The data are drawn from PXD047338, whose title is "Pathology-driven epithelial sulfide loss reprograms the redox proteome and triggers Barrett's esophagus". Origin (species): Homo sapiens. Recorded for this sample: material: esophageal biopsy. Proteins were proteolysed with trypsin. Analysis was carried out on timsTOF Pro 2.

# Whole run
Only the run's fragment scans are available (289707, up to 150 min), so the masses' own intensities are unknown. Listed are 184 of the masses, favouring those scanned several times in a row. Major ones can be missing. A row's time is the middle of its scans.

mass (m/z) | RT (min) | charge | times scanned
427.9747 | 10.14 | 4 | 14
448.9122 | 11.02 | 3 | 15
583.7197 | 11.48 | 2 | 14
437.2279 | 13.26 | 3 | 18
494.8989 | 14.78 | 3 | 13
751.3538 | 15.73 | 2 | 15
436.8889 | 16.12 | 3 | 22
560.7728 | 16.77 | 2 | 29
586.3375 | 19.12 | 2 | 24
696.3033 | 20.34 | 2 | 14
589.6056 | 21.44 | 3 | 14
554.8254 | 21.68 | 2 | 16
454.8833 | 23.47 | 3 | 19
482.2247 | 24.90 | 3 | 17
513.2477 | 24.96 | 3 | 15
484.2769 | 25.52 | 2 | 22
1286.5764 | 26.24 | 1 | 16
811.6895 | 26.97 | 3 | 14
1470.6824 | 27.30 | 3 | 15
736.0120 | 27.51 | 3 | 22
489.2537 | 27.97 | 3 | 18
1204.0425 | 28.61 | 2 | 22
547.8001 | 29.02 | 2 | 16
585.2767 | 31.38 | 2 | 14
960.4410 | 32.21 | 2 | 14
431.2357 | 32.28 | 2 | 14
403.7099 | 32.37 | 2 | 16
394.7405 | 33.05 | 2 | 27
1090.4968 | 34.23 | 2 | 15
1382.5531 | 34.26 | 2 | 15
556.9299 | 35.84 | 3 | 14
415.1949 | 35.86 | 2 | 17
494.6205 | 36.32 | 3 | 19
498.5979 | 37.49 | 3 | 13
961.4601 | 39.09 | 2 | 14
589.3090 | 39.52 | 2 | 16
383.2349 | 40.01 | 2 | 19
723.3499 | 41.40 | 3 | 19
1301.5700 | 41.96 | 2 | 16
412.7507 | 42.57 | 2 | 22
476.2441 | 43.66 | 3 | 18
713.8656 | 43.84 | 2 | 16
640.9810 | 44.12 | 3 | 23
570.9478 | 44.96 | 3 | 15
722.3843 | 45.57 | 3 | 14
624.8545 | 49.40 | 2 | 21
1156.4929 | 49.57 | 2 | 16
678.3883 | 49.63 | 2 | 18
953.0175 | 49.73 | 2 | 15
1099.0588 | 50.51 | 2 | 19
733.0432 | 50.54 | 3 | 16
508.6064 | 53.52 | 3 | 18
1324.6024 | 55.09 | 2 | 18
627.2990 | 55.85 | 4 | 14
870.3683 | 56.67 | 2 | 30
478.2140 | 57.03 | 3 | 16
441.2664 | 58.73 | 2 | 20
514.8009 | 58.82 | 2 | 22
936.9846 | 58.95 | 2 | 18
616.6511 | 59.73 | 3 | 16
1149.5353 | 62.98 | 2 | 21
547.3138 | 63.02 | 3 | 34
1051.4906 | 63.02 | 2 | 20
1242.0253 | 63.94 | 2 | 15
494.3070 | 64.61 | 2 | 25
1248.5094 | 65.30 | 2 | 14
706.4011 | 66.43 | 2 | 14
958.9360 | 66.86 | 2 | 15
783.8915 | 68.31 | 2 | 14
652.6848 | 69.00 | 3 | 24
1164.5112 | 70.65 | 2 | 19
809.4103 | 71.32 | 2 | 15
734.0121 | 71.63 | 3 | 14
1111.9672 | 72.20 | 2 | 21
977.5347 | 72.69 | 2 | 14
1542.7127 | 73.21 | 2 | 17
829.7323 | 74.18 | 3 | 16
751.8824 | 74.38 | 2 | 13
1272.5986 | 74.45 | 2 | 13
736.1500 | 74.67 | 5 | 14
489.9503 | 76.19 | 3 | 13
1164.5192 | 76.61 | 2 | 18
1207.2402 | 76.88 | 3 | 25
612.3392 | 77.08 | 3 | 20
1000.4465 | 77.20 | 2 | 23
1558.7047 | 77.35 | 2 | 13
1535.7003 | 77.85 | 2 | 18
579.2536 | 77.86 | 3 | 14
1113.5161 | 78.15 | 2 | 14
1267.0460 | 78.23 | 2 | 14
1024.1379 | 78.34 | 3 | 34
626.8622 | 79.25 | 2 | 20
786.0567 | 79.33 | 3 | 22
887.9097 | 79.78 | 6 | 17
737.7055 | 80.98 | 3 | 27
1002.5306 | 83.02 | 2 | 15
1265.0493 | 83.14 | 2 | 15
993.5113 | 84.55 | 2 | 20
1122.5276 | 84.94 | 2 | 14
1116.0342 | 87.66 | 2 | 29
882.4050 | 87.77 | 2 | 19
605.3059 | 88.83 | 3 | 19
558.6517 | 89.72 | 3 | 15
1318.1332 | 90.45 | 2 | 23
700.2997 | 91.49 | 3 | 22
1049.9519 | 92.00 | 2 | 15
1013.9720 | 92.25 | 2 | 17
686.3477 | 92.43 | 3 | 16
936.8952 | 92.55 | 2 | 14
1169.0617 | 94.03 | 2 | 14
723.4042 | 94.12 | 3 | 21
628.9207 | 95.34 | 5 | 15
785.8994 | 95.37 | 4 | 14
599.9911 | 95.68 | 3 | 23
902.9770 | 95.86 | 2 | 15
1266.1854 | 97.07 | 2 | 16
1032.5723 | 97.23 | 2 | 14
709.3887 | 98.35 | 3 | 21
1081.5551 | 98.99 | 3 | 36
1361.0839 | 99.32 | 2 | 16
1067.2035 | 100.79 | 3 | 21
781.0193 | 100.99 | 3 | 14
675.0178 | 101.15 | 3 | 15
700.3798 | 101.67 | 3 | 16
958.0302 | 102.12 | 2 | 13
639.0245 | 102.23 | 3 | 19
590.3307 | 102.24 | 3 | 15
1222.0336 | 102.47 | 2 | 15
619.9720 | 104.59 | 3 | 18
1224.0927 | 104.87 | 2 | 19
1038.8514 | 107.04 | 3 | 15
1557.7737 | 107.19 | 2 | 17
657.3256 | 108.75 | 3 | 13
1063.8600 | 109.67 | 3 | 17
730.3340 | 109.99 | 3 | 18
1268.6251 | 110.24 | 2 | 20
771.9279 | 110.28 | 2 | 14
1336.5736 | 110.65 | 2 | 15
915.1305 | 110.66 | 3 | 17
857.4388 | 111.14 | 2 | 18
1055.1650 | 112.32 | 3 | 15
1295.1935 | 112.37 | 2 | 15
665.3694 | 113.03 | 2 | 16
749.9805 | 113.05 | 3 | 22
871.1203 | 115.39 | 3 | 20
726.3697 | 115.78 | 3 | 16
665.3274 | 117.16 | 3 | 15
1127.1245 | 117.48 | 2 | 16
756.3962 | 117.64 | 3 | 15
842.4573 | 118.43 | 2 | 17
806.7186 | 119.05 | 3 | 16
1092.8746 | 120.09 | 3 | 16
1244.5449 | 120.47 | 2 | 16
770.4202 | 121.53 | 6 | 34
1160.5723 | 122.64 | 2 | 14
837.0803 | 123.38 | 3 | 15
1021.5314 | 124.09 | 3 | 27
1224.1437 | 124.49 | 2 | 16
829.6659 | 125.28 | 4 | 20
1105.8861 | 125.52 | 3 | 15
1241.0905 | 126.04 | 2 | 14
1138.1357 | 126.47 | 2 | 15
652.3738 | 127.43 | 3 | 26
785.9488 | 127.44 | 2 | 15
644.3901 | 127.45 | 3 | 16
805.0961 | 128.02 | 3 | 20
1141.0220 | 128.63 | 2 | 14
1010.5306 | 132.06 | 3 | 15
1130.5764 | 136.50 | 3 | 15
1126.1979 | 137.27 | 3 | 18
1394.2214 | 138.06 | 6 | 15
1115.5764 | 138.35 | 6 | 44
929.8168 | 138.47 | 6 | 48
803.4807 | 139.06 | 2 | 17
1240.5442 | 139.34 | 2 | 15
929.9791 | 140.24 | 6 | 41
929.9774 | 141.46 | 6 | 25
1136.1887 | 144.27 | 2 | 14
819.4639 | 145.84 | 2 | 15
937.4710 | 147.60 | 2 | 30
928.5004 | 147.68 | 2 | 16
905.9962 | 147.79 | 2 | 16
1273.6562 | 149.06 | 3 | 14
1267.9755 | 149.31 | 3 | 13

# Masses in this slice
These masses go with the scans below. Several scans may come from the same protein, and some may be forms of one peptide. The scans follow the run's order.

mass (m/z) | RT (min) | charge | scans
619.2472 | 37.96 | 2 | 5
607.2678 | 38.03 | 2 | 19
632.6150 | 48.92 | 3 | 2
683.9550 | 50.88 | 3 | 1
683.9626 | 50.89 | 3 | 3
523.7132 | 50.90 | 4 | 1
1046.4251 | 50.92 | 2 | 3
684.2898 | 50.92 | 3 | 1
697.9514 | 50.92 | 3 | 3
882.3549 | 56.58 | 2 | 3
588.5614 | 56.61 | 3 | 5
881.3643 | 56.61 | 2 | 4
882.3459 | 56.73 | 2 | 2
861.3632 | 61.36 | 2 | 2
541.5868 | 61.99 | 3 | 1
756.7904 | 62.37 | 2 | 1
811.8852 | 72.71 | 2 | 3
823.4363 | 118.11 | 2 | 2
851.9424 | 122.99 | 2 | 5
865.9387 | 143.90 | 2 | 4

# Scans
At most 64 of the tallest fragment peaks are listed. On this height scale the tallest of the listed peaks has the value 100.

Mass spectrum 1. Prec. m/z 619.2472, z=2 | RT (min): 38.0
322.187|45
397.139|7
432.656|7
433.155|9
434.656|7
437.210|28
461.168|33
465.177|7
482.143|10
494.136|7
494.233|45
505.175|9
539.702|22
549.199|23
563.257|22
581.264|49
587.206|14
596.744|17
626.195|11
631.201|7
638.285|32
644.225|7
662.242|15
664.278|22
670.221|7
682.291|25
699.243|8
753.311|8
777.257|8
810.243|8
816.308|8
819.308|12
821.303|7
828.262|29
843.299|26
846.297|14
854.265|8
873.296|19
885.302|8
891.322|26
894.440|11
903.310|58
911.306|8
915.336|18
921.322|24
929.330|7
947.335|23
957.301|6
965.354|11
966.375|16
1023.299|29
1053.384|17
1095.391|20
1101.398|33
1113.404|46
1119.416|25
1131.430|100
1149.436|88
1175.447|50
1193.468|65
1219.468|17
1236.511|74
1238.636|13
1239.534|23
Peptide: DITSDTSGDFR + an aluminium ion in place of three protons (+23.958 Da) (site open)
Confidence: 0.90
Lower-ranked matches: none found
Protein: Annexin A1 (ANXA1, P04083)
Identified fragments: 581.264 = y5, 494.233 = y4, 322.187 = y2, 437.210 = y3, 891.322 = y8-NH3, 563.257 = y5-H2O, 821.303 = y7

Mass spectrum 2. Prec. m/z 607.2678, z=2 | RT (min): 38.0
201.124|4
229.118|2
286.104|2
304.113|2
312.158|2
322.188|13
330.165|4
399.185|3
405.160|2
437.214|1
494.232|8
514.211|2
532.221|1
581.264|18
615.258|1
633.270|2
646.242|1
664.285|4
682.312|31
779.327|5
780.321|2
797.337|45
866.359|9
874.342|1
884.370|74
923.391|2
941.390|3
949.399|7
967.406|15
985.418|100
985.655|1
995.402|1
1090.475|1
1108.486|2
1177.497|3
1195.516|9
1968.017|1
Compared with scan 1, this peptide measures about 23.96 Da lighter. The peaks in common include scan 1's y2, y3, y4 and y5. Shifted by that mass: scan 1's y7 to 797.337.
Peptide: DITSDTSGDFR
Confidence: 0.99
Lower-ranked matches: none found
Protein: Annexin A1 (ANXA1, P04083)
Identified fragments: 985.418 = y9, 884.370 = y8, 797.337 = y7, 682.312 = y6, 581.264 = y5, 967.406 = y9-H2O, 322.188 = y2, 866.359 = y8-H2O, 494.232 = y4, 779.327 = y7-H2O, 330.165 = b3, 201.124 = a2, 399.185 = b4-H2O, 312.158 = b3-H2O, 286.104 = internal TSD-H2O, 514.211 = b5-H2O, 229.118 = b2, 633.270 = b6, 304.113 = internal TSD, 405.160 = internal TSDT, 780.321 = y7-NH3, 874.342 = b9-H2O, 532.221 = b5, 615.258 = b6-H2O, 437.214 = y3

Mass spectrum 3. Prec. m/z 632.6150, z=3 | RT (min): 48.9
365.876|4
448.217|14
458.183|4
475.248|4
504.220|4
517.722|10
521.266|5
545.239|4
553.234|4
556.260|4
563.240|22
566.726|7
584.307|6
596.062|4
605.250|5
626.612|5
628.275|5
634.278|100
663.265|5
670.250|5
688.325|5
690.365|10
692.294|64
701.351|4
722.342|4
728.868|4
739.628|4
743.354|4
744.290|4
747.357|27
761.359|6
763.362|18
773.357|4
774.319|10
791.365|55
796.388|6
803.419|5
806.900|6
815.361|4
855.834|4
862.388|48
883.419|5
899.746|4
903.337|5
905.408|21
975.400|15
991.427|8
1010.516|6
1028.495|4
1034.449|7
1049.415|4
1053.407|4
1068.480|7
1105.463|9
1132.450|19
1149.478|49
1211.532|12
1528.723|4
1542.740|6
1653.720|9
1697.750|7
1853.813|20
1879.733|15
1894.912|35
Peptide: RSEDFGVNEDLADSDAR
Confidence: 0.99
Lower-ranked matches: none found
Protein: Annexin A1 (ANXA1, P04083)
Identified fragments: 634.278 = y6, 692.294 = b6, 791.365 = b7, 1149.478 = b10, 862.388 = y8, 747.357 = y7, 563.240 = y5, 905.408 = b8, 1132.450 = b10-NH3, 448.217 = y4, 517.722 = b9++, 1105.463 = y10, 991.427 = y9, 1034.449 = b9, 566.726 = b10-NH3++, 626.612 = precursor-H2O+++, 458.183 = internal VNED, 553.234 = y10++, 773.357 = b7-H2O

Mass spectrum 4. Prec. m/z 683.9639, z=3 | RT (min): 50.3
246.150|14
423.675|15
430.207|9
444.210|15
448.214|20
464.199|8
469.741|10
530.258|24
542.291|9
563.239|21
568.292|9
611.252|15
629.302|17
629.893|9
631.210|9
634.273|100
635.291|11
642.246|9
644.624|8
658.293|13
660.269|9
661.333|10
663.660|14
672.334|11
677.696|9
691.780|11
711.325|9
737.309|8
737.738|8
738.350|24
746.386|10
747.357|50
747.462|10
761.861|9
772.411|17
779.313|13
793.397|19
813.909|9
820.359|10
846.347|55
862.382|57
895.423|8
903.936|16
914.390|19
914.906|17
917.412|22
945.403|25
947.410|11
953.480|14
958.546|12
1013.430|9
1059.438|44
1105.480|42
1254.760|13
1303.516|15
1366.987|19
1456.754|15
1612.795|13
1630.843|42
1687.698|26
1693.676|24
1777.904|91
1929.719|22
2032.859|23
Peptide: GD(-h2o)RSEDFGVNEDLADSDAR
Confidence: 0.25
Lower-ranked matches: GDRSED(-h2o)FGVNEDLADSDAR (0.25); GDRS(-h2o)EDFGVNEDLADSDAR (0.20); GDRSE(-h2o)DFGVNEDLADSDAR (0.15)
The doubt is over which residue is modified.
Protein: Annexin A1 (ANXA1, P04083)
Identified fragments (best match): 634.273 = y6, 862.382 = y8, 846.347 = b8, 747.357 = y7, 1059.438 = b10, 1105.480 = y10, 945.403 = b9, 917.412 = a9, 563.239 = y5, 448.214 = y4, 1303.516 = b12, 423.675 = b8++, 642.246 = b6, 430.207 = y4-H2O, 464.199 = b9-H2O++

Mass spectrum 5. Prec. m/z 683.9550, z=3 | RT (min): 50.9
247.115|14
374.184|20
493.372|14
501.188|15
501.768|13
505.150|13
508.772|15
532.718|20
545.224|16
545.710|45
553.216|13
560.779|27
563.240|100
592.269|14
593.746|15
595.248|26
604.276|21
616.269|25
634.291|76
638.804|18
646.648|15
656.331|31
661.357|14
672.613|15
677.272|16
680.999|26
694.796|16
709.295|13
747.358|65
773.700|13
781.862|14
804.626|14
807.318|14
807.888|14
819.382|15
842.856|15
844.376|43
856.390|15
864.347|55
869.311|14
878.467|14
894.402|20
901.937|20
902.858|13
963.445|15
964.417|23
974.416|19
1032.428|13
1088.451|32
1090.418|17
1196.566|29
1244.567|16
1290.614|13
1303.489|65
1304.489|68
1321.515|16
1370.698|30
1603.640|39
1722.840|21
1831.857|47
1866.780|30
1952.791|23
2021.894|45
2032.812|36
Peptide: GDRSEDFGVNED(-h2o)LADSDAR
Confidence: 0.35
Lower-ranked matches: none found
Protein: Annexin A1 (ANXA1, P04083), if the peptide is right
Identified fragments: 563.240 = y5, 747.358 = y7, 864.347 = b8, 844.376 = y8, 595.248 = b11-NH3++, 616.269 = y6-H2O, 374.184 = y7++, 545.224 = b5, 807.318 = b7, 902.858 = b17++

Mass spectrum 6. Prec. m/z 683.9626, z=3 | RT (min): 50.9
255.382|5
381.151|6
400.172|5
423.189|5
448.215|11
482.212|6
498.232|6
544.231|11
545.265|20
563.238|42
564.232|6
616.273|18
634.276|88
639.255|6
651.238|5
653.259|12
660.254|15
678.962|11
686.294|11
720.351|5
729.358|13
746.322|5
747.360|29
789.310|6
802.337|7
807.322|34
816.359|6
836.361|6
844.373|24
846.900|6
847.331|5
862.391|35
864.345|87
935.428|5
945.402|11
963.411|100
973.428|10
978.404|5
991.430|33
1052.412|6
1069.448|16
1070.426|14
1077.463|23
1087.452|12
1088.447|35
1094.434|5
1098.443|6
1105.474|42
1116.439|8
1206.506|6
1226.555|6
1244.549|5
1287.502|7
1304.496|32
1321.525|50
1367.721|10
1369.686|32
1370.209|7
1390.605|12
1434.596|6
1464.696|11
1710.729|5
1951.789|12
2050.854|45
Peptide: GDRSEDFGVNED(-h2o)LADSDAR
Confidence: 0.40
Lower-ranked matches: GDRSEDFGVNE(-h2o)DLADSDAR (0.15)
The doubt is over which residue is modified.
Protein: Annexin A1 (ANXA1, P04083), if the peptide is right
Identified fragments (best match): 963.411 = b9, 634.276 = y6, 864.345 = b8, 563.238 = y5, 807.322 = b7, 747.360 = y7, 844.373 = y8, 1077.463 = b10, 616.273 = y6-H2O, 1069.448 = y10-H2O, 660.254 = b6, 1070.426 = y10-NH3, 729.358 = y7-H2O, 1390.605 = y13, 1087.452 = y10, 945.402 = b9-H2O, 448.215 = y4, 544.231 = y10++, 973.428 = y9, 1206.506 = b11, 789.310 = b7-H2O, 482.212 = b9++, 847.331 = b8-NH3

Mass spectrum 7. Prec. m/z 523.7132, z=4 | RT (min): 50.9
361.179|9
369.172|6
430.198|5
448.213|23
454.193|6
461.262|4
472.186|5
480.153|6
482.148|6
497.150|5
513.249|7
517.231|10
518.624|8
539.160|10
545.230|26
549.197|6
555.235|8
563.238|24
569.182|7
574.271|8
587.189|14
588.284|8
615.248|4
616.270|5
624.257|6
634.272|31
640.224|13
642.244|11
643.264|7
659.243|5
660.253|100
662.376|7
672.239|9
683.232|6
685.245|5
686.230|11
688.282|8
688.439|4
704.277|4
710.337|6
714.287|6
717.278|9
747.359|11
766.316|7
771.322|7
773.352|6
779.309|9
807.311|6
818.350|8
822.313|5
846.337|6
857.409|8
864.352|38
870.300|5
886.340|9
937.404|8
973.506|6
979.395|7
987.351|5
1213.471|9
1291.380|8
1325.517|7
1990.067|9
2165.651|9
Compared with scan 3, this peptide measures about 196.00 Da heavier. Shared peaks include that scan's y4, y5, y6 and y7.
Peptide: GDRSEDFGVNEDLADSDAR with an aluminium ion in place of three protons (+23.958 Da) (unlocalised)
Confidence: 0.90
Lower-ranked matches: none found
Protein: Annexin A1 (ANXA1, P04083)
Identified fragments: 660.253 = b6, 864.352 = b8, 634.272 = y6, 545.230 = b5, 563.238 = y5, 448.213 = y4, 747.359 = y7, 642.244 = b6-H2O, 517.231 = a5, 886.340 = y8, 361.179 = y3, 643.264 = y12++, 807.311 = b7, 846.337 = b8-H2O, 616.270 = y6-H2O, 430.198 = y4-H2O

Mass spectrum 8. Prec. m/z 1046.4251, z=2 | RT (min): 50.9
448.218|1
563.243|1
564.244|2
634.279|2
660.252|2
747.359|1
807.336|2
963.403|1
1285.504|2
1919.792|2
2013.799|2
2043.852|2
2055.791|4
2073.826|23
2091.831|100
Peptide: GDRSEDFGVNEDLADSDAR, carrying an aluminium ion in place of three protons (+23.958 Da) at an undetermined site
Confidence: 0.40
Lower-ranked matches: none found
Protein: Annexin A1 (ANXA1, P04083), if the peptide is right
Identified fragments: 2091.831 = precursor, 660.252 = b6, 1285.504 = y12, 807.336 = b7, 634.279 = y6, 1919.792 = y17, 963.403 = b9, 448.218 = y4, 563.243 = y5, 747.359 = y7

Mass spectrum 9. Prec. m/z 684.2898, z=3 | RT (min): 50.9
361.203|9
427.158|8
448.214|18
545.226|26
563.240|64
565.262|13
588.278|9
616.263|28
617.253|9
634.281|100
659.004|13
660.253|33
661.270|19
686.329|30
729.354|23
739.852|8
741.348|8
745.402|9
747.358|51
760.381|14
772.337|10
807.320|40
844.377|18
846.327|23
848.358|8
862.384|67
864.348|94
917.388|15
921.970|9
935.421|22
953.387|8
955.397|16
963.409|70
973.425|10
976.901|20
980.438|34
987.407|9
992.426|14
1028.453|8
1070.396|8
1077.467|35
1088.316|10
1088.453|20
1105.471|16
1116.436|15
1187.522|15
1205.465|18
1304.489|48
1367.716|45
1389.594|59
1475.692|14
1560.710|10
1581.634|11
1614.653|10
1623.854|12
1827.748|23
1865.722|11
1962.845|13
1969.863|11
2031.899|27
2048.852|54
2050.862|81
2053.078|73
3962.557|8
Relative to scan 7, this peptide measures about 40.98 Da lighter. Recurring here: scan 7's b5, b6, b7, b8, y4, y5, y6 and y7.
Peptide: GDRSEDFGVN(-nh3)EDLADSDAR
Confidence: 0.70
Lower-ranked matches: none found
Protein: Annexin A1 (ANXA1, P04083), if the peptide is right
Identified fragments: 634.281 = y6, 864.348 = b8, 963.409 = b9, 862.384 = y8, 563.240 = y5, 747.358 = y7, 1304.489 = b12, 807.320 = b7, 660.253 = b6, 616.263 = y6-H2O, 545.226 = b5, 846.327 = b8-H2O, 729.354 = y7-H2O, 935.421 = a9, 1088.453 = y10, 844.377 = y8-H2O, 448.214 = y4, 1187.522 = y11, 973.425 = y9-H2O, 617.253 = y6-NH3

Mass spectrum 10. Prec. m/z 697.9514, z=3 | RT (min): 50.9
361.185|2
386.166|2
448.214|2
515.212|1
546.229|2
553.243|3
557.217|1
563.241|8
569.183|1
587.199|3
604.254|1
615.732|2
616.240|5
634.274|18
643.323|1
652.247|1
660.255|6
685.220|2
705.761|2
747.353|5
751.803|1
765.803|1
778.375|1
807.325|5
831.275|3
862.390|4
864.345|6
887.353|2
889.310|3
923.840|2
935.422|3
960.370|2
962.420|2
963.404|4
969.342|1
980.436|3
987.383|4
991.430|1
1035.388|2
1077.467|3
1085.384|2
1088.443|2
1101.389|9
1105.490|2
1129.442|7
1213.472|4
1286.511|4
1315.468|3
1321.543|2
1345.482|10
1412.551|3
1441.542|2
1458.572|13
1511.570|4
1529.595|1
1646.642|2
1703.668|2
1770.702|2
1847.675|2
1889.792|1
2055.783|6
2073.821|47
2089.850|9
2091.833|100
The same neutral mass as scan 7, at another charge and at about the same time. A modification may sit on another residue here, which would move the fragments between the two sites. Recurring here: that scan's y3, y4, y5, y6 and y7.
Peptide: GDRSEDFGVNEDLADSDAR with an aluminium ion in place of three protons (+23.958 Da) (unlocalised)
Confidence: 0.90
Lower-ranked matches: none found
Protein: Annexin A1 (ANXA1, P04083)
Identified fragments: 2091.833 = precursor, 634.274 = y6, 1458.572 = b13, 1345.482 = b12, 563.241 = y5, 747.353 = y7, 862.390 = y8, 987.383 = b9, 1511.570 = b14-H2O, 831.275 = b7, 553.243 = y10++, 923.840 = b17++, 448.214 = y4, 1088.443 = y10-NH3, 615.732 = b11++, 1441.542 = b13-NH3, 1105.490 = y10, 361.185 = y3, 991.430 = y9, 569.183 = b5, 1529.595 = b14

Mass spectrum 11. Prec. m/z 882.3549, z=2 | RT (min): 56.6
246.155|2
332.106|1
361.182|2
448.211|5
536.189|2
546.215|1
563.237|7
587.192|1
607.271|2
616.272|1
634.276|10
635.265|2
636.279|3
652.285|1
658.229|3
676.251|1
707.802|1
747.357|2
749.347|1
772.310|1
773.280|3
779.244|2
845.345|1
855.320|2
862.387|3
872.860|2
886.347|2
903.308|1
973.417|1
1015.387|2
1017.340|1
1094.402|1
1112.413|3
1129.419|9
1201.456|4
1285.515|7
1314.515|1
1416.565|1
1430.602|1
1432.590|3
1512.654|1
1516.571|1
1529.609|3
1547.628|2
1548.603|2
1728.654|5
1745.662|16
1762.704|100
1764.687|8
Compared with scan 7, this peptide measures about 328.13 Da lighter. The peaks in common include scan 7's y3, y4, y5, y6, y7 and y8.
Peptide: SEDFGVNEDLADSDAR with an aluminium ion in place of three protons (+23.958 Da); the site is not settled
Confidence: 0.90
Lower-ranked matches: none found
Protein: Annexin A1 (ANXA1, P04083)
Identified fragments: 634.276 = y6, 1129.419 = y10, 1285.515 = y12, 563.237 = y5, 448.211 = y4, 1201.456 = b11, 1112.413 = b10-H2O, 1432.590 = y13, 1529.609 = y14-H2O, 607.271 = a6, 747.357 = y7, 886.347 = y8, 1015.387 = y9, 1547.628 = y14, 246.155 = y2, 361.182 = y3, 635.265 = b6, 536.189 = b5, 1017.340 = b9, 332.106 = b3, 616.272 = y6-H2O, 546.215 = y5-NH3, 707.802 = y13-H2O++

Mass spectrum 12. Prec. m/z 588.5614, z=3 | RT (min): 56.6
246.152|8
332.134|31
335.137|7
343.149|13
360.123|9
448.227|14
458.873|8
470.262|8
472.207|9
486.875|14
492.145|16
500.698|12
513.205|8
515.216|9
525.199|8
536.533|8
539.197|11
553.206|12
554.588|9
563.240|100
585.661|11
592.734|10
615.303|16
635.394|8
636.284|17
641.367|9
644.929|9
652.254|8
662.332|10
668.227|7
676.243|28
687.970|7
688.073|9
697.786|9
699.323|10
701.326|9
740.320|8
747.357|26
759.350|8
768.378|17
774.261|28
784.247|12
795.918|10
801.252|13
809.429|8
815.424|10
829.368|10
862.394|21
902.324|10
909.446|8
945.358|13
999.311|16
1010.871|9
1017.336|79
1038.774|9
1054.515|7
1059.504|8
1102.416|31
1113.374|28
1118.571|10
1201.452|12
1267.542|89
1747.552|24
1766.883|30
Peptide: unassigned

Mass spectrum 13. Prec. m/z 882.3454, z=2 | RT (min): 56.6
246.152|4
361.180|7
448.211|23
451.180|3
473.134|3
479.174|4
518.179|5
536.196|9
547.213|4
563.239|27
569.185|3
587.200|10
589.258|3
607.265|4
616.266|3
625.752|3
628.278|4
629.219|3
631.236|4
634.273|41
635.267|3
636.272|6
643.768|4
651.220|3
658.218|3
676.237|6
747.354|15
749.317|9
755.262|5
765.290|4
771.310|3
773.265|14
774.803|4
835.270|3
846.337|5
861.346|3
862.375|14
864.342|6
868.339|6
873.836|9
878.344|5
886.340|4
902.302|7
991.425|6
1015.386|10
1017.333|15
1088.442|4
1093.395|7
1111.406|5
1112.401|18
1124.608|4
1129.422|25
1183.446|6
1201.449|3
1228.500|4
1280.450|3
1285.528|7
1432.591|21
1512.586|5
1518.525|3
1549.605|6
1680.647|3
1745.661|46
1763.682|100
The same precursor as scan 11 and at about the same time. A modification may sit on another residue here, which would move the fragments between the two sites. The peaks in common include that scan's y4, y5, y6, y7, y9, y10, y12 and y13.
Peptide: SEDFGVNEDLADSDAR + an aluminium ion in place of three protons (+23.958 Da) (site open)
Confidence: 0.90
Lower-ranked matches: none found
Protein: Annexin A1 (ANXA1, P04083)
Identified fragments: 1763.682 = precursor, 634.273 = y6, 563.239 = y5, 1129.422 = y10, 448.211 = y4, 1432.591 = y13, 1112.401 = b10-H2O, 1017.333 = b9, 747.354 = y7, 862.375 = y8, 1015.386 = y9, 536.196 = b5, 873.836 = precursor-NH3++, 749.317 = b7, 361.180 = y3, 902.302 = b8, 1285.528 = y12, 1183.446 = b11-H2O, 518.179 = b5-H2O, 1111.406 = y10-H2O, 1228.500 = y11, 607.265 = a6, 246.152 = y2, 479.174 = b4, 765.290 = y14-H2O++, 616.266 = y6-H2O, 1201.449 = b11, 451.180 = a4, 635.267 = b6, 1518.525 = b14

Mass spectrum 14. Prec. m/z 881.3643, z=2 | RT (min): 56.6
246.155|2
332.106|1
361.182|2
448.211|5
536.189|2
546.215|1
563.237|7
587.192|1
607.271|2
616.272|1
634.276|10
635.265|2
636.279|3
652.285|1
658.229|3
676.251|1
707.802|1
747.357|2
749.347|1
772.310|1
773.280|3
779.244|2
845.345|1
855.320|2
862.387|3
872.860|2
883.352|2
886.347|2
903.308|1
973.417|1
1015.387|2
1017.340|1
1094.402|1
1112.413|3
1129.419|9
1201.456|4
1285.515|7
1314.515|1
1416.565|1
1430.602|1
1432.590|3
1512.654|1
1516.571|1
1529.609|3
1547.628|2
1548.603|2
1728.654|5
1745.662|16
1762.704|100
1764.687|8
Compared with scan 13, the neutral mass is about 1.96 Da lighter. Recurring here: that scan's b5, b6, y2, y3, y4, y5, y6 and y7. Moved by the same mass: that scan's b14 to 1516.571, y13 to 1430.602.
Peptide: SEDFGVNEDLADSDAR with a sodium ion in place of a proton (+21.982 Da); the site is not settled
Confidence: 0.90
Lower-ranked matches: none found
Protein: Annexin A1 (ANXA1, P04083)
Identified fragments: 634.276 = y6, 563.237 = y5, 448.211 = y4, 607.271 = a6, 747.357 = y7, 246.155 = y2, 361.182 = y3, 635.265 = b6, 536.189 = b5, 1430.602 = y13, 332.106 = b3, 616.272 = y6-H2O, 1516.571 = b14, 546.215 = y5-NH3, 1314.515 = b12

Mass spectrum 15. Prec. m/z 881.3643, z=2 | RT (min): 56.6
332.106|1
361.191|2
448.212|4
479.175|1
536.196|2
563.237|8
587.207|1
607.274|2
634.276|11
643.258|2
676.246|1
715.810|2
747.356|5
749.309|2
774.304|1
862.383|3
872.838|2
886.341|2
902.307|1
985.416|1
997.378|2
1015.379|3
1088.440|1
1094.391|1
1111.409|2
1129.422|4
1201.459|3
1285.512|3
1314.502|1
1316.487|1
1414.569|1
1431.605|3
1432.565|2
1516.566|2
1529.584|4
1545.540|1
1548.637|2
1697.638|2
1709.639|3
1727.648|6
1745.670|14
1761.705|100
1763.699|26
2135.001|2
Same precursor as scan 14 and at about the same time. Shared peaks include scan 14's b3, b5, b12, b14, y4, y5, y6 and y7.
Peptide: SEDFGVNEDLADSDAR with a sodium ion in place of a proton (+21.982 Da) (unlocalised)
Confidence: 0.90
Lower-ranked matches: none found
Protein: Annexin A1 (ANXA1, P04083)
Identified fragments: 1761.705 = precursor, 634.276 = y6, 563.237 = y5, 747.356 = y7, 448.212 = y4, 715.810 = y13++, 1111.409 = b10-NH3, 749.309 = b7, 536.196 = b5, 872.838 = precursor-NH3++, 1516.566 = b14, 1314.502 = b12, 479.175 = b4, 332.106 = b3

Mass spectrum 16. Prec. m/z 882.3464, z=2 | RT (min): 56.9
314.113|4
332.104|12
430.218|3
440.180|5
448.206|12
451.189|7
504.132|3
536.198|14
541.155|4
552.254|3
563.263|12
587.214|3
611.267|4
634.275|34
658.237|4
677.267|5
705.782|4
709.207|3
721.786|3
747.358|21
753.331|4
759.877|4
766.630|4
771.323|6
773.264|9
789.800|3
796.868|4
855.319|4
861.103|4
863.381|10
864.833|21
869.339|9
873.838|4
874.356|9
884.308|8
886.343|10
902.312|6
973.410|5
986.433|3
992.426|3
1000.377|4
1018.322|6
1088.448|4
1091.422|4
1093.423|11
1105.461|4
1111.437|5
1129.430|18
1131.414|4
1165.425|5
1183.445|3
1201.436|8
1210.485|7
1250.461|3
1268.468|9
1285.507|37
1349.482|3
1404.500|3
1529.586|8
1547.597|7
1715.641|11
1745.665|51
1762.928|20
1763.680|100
Peptide: not identified

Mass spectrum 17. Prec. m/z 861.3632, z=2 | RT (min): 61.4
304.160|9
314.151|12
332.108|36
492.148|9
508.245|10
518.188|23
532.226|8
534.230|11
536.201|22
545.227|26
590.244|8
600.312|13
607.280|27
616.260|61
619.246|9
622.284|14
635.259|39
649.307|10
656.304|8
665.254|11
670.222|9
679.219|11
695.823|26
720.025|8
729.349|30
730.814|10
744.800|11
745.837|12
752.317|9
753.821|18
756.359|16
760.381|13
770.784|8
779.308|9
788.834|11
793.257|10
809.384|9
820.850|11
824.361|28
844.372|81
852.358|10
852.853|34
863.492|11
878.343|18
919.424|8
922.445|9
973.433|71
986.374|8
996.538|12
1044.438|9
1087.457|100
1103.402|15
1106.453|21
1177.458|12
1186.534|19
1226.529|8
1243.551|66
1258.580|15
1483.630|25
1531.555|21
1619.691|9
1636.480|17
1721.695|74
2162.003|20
Peptide: SEDFGVNEDLADSD(-h2o)AR
Confidence: 0.30
Lower-ranked matches: SEDFGVNEDLAD(-h2o)SDAR (0.30); SEDFGVNEDLADS(-h2o)DAR (0.25)
The doubt is over which residue is modified.
Protein: Annexin A1 (ANXA1, P04083)
Identified fragments (best match): 1087.457 = y10, 844.372 = y8, 973.433 = y9, 1243.551 = y12, 616.260 = y6, 635.259 = b6, 332.108 = b3, 852.853 = precursor-NH3++, 729.349 = y7, 545.227 = y5, 695.823 = y13++, 518.188 = b5-H2O, 536.201 = b5, 1106.453 = b10, 1186.534 = y11, 878.343 = b8, 622.284 = y12++, 852.358 = precursor-H2O++, 1226.529 = y12-NH3

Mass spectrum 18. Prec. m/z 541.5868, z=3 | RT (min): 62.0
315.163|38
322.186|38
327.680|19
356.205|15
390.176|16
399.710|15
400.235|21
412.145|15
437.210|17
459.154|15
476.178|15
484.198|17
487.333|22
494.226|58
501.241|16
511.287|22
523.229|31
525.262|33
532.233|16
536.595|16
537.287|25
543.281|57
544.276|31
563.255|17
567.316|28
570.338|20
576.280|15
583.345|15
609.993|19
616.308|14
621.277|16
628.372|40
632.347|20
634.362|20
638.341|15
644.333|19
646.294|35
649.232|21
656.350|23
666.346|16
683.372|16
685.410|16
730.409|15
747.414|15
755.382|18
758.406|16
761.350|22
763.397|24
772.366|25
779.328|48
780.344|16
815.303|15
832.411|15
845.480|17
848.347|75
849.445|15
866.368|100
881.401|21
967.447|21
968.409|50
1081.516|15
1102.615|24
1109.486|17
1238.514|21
Compared with scan 2, the neutral mass is about 409.22 Da heavier. Recurring here: scan 2's y2, y3 and y4.
Peptide: DLAKDITSDTS(-h2o)GDFR
Confidence: 0.80
Lower-ranked matches: DLAKDITSDT(-h2o)SGDFR (0.05)
The doubt is over which residue is modified.
Protein: Annexin A1 (ANXA1, P04083)
Identified fragments (best match): 866.368 = y8, 848.347 = y8-H2O, 494.226 = y4, 543.281 = b5, 779.328 = y7, 315.163 = internal AKD, 322.186 = y2, 646.294 = y6-H2O, 525.262 = b5-H2O, 656.350 = b6, 437.210 = y3, 563.255 = y5, 532.233 = y10-NH3++, 390.176 = y7++, 638.341 = b6-H2O

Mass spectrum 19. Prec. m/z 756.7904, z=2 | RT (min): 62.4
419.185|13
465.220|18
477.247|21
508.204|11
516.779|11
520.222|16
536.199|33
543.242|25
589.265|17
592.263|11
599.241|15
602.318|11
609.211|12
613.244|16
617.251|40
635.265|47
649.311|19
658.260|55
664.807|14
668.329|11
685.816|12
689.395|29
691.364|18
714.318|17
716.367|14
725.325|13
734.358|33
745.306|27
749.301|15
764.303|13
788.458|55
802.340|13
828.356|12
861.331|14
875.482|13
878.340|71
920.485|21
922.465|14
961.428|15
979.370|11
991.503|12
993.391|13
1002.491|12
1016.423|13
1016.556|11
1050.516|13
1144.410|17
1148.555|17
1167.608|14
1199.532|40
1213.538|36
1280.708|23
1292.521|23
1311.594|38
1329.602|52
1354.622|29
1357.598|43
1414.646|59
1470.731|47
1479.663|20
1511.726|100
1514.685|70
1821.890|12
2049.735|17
Relative to scan 13, this peptide measures about 251.11 Da lighter. The peaks in common include that scan's b5, b6 and b7.
Peptide: SEDFGVNEDLADSD
Confidence: 0.70
Lower-ranked matches: none found
Protein: Annexin A1 (ANXA1, P04083), if the peptide is right
Identified fragments: 878.340 = b8, 635.265 = b6, 617.251 = b6-H2O, 536.199 = b5, 1292.521 = b12, 520.222 = y5, 749.301 = b7, 861.331 = b8-NH3, 993.391 = b9, 764.303 = y7, 1016.423 = y10-H2O, 508.204 = a5

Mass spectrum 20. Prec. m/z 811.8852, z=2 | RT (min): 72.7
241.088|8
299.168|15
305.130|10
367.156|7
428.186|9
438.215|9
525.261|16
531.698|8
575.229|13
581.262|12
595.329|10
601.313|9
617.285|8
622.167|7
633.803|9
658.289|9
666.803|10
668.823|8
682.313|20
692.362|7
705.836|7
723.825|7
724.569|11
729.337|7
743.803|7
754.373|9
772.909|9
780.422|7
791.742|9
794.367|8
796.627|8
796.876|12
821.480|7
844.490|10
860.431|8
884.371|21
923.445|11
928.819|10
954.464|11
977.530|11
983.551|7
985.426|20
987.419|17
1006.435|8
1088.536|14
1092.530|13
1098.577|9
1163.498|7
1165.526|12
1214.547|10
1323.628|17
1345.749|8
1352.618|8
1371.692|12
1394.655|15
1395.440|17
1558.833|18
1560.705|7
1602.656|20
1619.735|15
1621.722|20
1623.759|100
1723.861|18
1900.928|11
Relative to scan 2, this peptide measures about 409.23 Da heavier. Recurring here: scan 2's y5, y6, y8 and y9.
Peptide: DLAKD(-h2o)ITSDTSGDFR
Confidence: 0.85
Lower-ranked matches: none found
Protein: Annexin A1 (ANXA1, P04083)
Identified fragments: 884.371 = y8, 985.426 = y9, 682.313 = y6, 1323.628 = y12, 525.261 = b5, 1394.655 = y13, 581.262 = y5, 923.445 = b9-H2O, 754.373 = y14++

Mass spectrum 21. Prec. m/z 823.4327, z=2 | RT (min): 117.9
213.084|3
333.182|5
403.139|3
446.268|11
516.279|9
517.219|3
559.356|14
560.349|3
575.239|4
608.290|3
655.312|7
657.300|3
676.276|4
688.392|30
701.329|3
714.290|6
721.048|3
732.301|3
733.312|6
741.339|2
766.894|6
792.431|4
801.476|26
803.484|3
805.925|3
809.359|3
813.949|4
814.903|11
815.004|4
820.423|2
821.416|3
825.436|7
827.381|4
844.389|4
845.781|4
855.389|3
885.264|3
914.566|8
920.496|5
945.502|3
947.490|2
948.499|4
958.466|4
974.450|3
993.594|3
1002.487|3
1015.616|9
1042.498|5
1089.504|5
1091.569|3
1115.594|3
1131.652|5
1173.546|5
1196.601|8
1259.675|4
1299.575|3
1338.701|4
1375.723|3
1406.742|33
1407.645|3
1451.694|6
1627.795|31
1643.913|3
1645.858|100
Peptide: LGTDEDTLIEILASR
Confidence: 0.99
Lower-ranked matches: none found
Protein: Annexin A1 (ANXA1, P04083)
Identified fragments: 1645.858 = precursor, 688.392 = y6, 801.476 = y7, 559.356 = y5, 446.268 = y4, 814.903 = precursor-NH3++, 1015.616 = y9, 914.566 = y8, 714.290 = b7-H2O, 766.894 = y14++, 333.182 = y3, 1259.675 = y11, 827.381 = b8-H2O, 958.466 = b9, 732.301 = b7

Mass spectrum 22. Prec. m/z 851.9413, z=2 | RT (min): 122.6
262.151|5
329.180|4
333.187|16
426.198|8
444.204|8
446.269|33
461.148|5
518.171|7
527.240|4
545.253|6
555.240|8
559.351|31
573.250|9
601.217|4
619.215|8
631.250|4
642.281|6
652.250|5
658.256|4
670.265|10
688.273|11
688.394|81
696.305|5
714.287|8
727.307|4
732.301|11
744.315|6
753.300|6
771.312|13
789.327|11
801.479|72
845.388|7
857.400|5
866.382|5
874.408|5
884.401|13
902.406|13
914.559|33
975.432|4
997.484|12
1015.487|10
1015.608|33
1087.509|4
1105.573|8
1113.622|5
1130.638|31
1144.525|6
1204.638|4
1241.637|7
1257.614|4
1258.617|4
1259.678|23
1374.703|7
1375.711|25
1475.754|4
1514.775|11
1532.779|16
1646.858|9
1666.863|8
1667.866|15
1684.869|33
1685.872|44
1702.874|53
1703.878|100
Compared with scan 21, the neutral mass is about 57.02 Da heavier. Recurring here: scan 21's y3, y4, y5, y6, y7, y8, y9 and y11. Shifted by that mass: that scan's b7 to 789.327 (b8 here), b9 to 1015.487 (b10 here).
Peptide: GLGTDEDTLIEILASR
Confidence: 0.99
Lower-ranked matches: none found
Protein: Annexin A1 (ANXA1, P04083)
Identified fragments: 1703.878 = precursor isotope, 688.394 = y6, 801.479 = y7, 1702.874 = precursor, 914.559 = y8, 1015.608 = y9, 446.269 = y4, 1130.638 = y10, 559.351 = y5, 1259.678 = y11, 1532.779 = y14, 333.187 = y3, 902.406 = b9, 884.401 = b9-H2O, 771.312 = b8-H2O, 997.484 = b10-H2O, 789.327 = b8, 1514.775 = y14-H2O, 688.273 = b7, 1015.487 = b10, 670.265 = b7-H2O, 573.250 = b6, 444.204 = b5, 555.240 = b6-H2O, 426.198 = b5-H2O, 1374.703 = y12, 1144.525 = b11, 545.253 = a6, 262.151 = y2, 874.408 = a9, 1113.622 = y10-NH3, 461.148 = internal TDED, 1258.617 = b12 isotope, 329.180 = b4, 1475.754 = y13, 1257.614 = b12

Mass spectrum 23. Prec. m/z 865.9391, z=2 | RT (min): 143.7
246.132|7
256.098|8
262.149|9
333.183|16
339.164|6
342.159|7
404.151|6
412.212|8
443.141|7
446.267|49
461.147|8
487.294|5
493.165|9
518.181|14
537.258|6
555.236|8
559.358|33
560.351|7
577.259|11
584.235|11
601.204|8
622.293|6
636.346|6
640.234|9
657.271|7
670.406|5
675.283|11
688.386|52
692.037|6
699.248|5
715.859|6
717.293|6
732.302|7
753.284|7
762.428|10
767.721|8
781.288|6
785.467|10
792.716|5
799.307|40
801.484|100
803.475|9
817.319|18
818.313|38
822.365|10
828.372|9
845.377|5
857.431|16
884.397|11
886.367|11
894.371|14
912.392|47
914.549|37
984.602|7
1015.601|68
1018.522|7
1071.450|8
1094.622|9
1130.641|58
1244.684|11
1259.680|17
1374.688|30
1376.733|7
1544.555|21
Relative to scan 22, this peptide measures about 28.00 Da heavier. Recurring here: that scan's y5, y6, y7, y8, y9, y10, y11 and y12. Shifted by that mass: that scan's b8 to 817.319.
Peptide: (fo)-GLGTDEDTLIEILASR
Confidence: 0.50
Lower-ranked matches: GLGT(fo)DEDTLIEILASR (0.30)
The doubt is over which residue is modified.
Protein: Annexin A1 (ANXA1, P04083)
Identified fragments (best match): 801.484 = y7, 1015.601 = y9, 1130.641 = y10, 688.386 = y6, 446.267 = y4, 912.392 = b9-H2O, 799.307 = b8-H2O, 914.549 = y8, 559.358 = y5, 1374.688 = y12, 817.319 = b8, 1259.680 = y11, 333.183 = y3, 857.431 = precursor-NH3++, 262.149 = y2, 461.147 = internal TDED, 339.164 = b4-H2O

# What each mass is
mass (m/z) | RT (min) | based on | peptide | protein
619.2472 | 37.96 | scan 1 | DITSDTSGDFR and an aluminium ion in place of three protons (+23.958 Da), position not fixed by the fragments | ANXA1
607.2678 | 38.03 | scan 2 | DITSDTSGDFR | ANXA1
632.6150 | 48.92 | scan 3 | RSEDFGVNEDLADSDAR | ANXA1
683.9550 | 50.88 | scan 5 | GDRSEDFGVNED(-h2o)LADSDAR (only a guess) | ANXA1, if the peptide is right
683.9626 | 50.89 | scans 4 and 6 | GDRSEDFGVNED(-h2o)LADSDAR (only a guess) | ANXA1, if the peptide is right
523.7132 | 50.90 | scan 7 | GDRSEDFGVNEDLADSDAR, carrying an aluminium ion in place of three protons (+23.958 Da) at an undetermined site | ANXA1
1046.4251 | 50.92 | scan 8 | GDRSEDFGVNEDLADSDAR and an aluminium ion in place of three protons (+23.958 Da), position not fixed by the fragments (only a guess) | ANXA1, if the peptide is right
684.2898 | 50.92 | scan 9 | GDRSEDFGVN(-nh3)EDLADSDAR (uncertain) | ANXA1, if the peptide is right
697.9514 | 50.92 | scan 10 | GDRSEDFGVNEDLADSDAR with an aluminium ion in place of three protons (+23.958 Da) (unlocalised) | ANXA1
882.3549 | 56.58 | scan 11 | SEDFGVNEDLADSDAR with an aluminium ion in place of three protons (+23.958 Da); the site is not settled | ANXA1
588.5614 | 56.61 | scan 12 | not assigned | -
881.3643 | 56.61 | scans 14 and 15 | SEDFGVNEDLADSDAR + a sodium ion in place of a proton (+21.982 Da) (site open) | ANXA1
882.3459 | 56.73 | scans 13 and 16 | SEDFGVNEDLADSDAR with an aluminium ion in place of three protons (+23.958 Da) (unlocalised) | ANXA1
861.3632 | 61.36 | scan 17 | SEDFGVNEDLADSD(-h2o)AR (site uncertain) | ANXA1
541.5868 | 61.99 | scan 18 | DLAKDITSDTS(-h2o)GDFR (site uncertain) | ANXA1
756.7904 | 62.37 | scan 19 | SEDFGVNEDLADSD (uncertain) | ANXA1, if the peptide is right
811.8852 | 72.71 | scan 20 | DLAKD(-h2o)ITSDTSGDFR | ANXA1
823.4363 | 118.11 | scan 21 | LGTDEDTLIEILASR | ANXA1
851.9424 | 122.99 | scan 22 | GLGTDEDTLIEILASR | ANXA1
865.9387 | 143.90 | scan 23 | (fo)-GLGTDEDTLIEILASR (site uncertain) | ANXA1

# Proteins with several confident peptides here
- Scans 1, 2, 3, 4, 7, 10, 11, 13, 14, 15, 17, 18, 20, 21, 22 and 23: 7 peptides of Annexin A1 (ANXA1, P04083). These scans cover residues 129-144, 163-177 and 186-204 of its 346 residues. Scans 5, 6, 8, 9 and 19 may belong here too.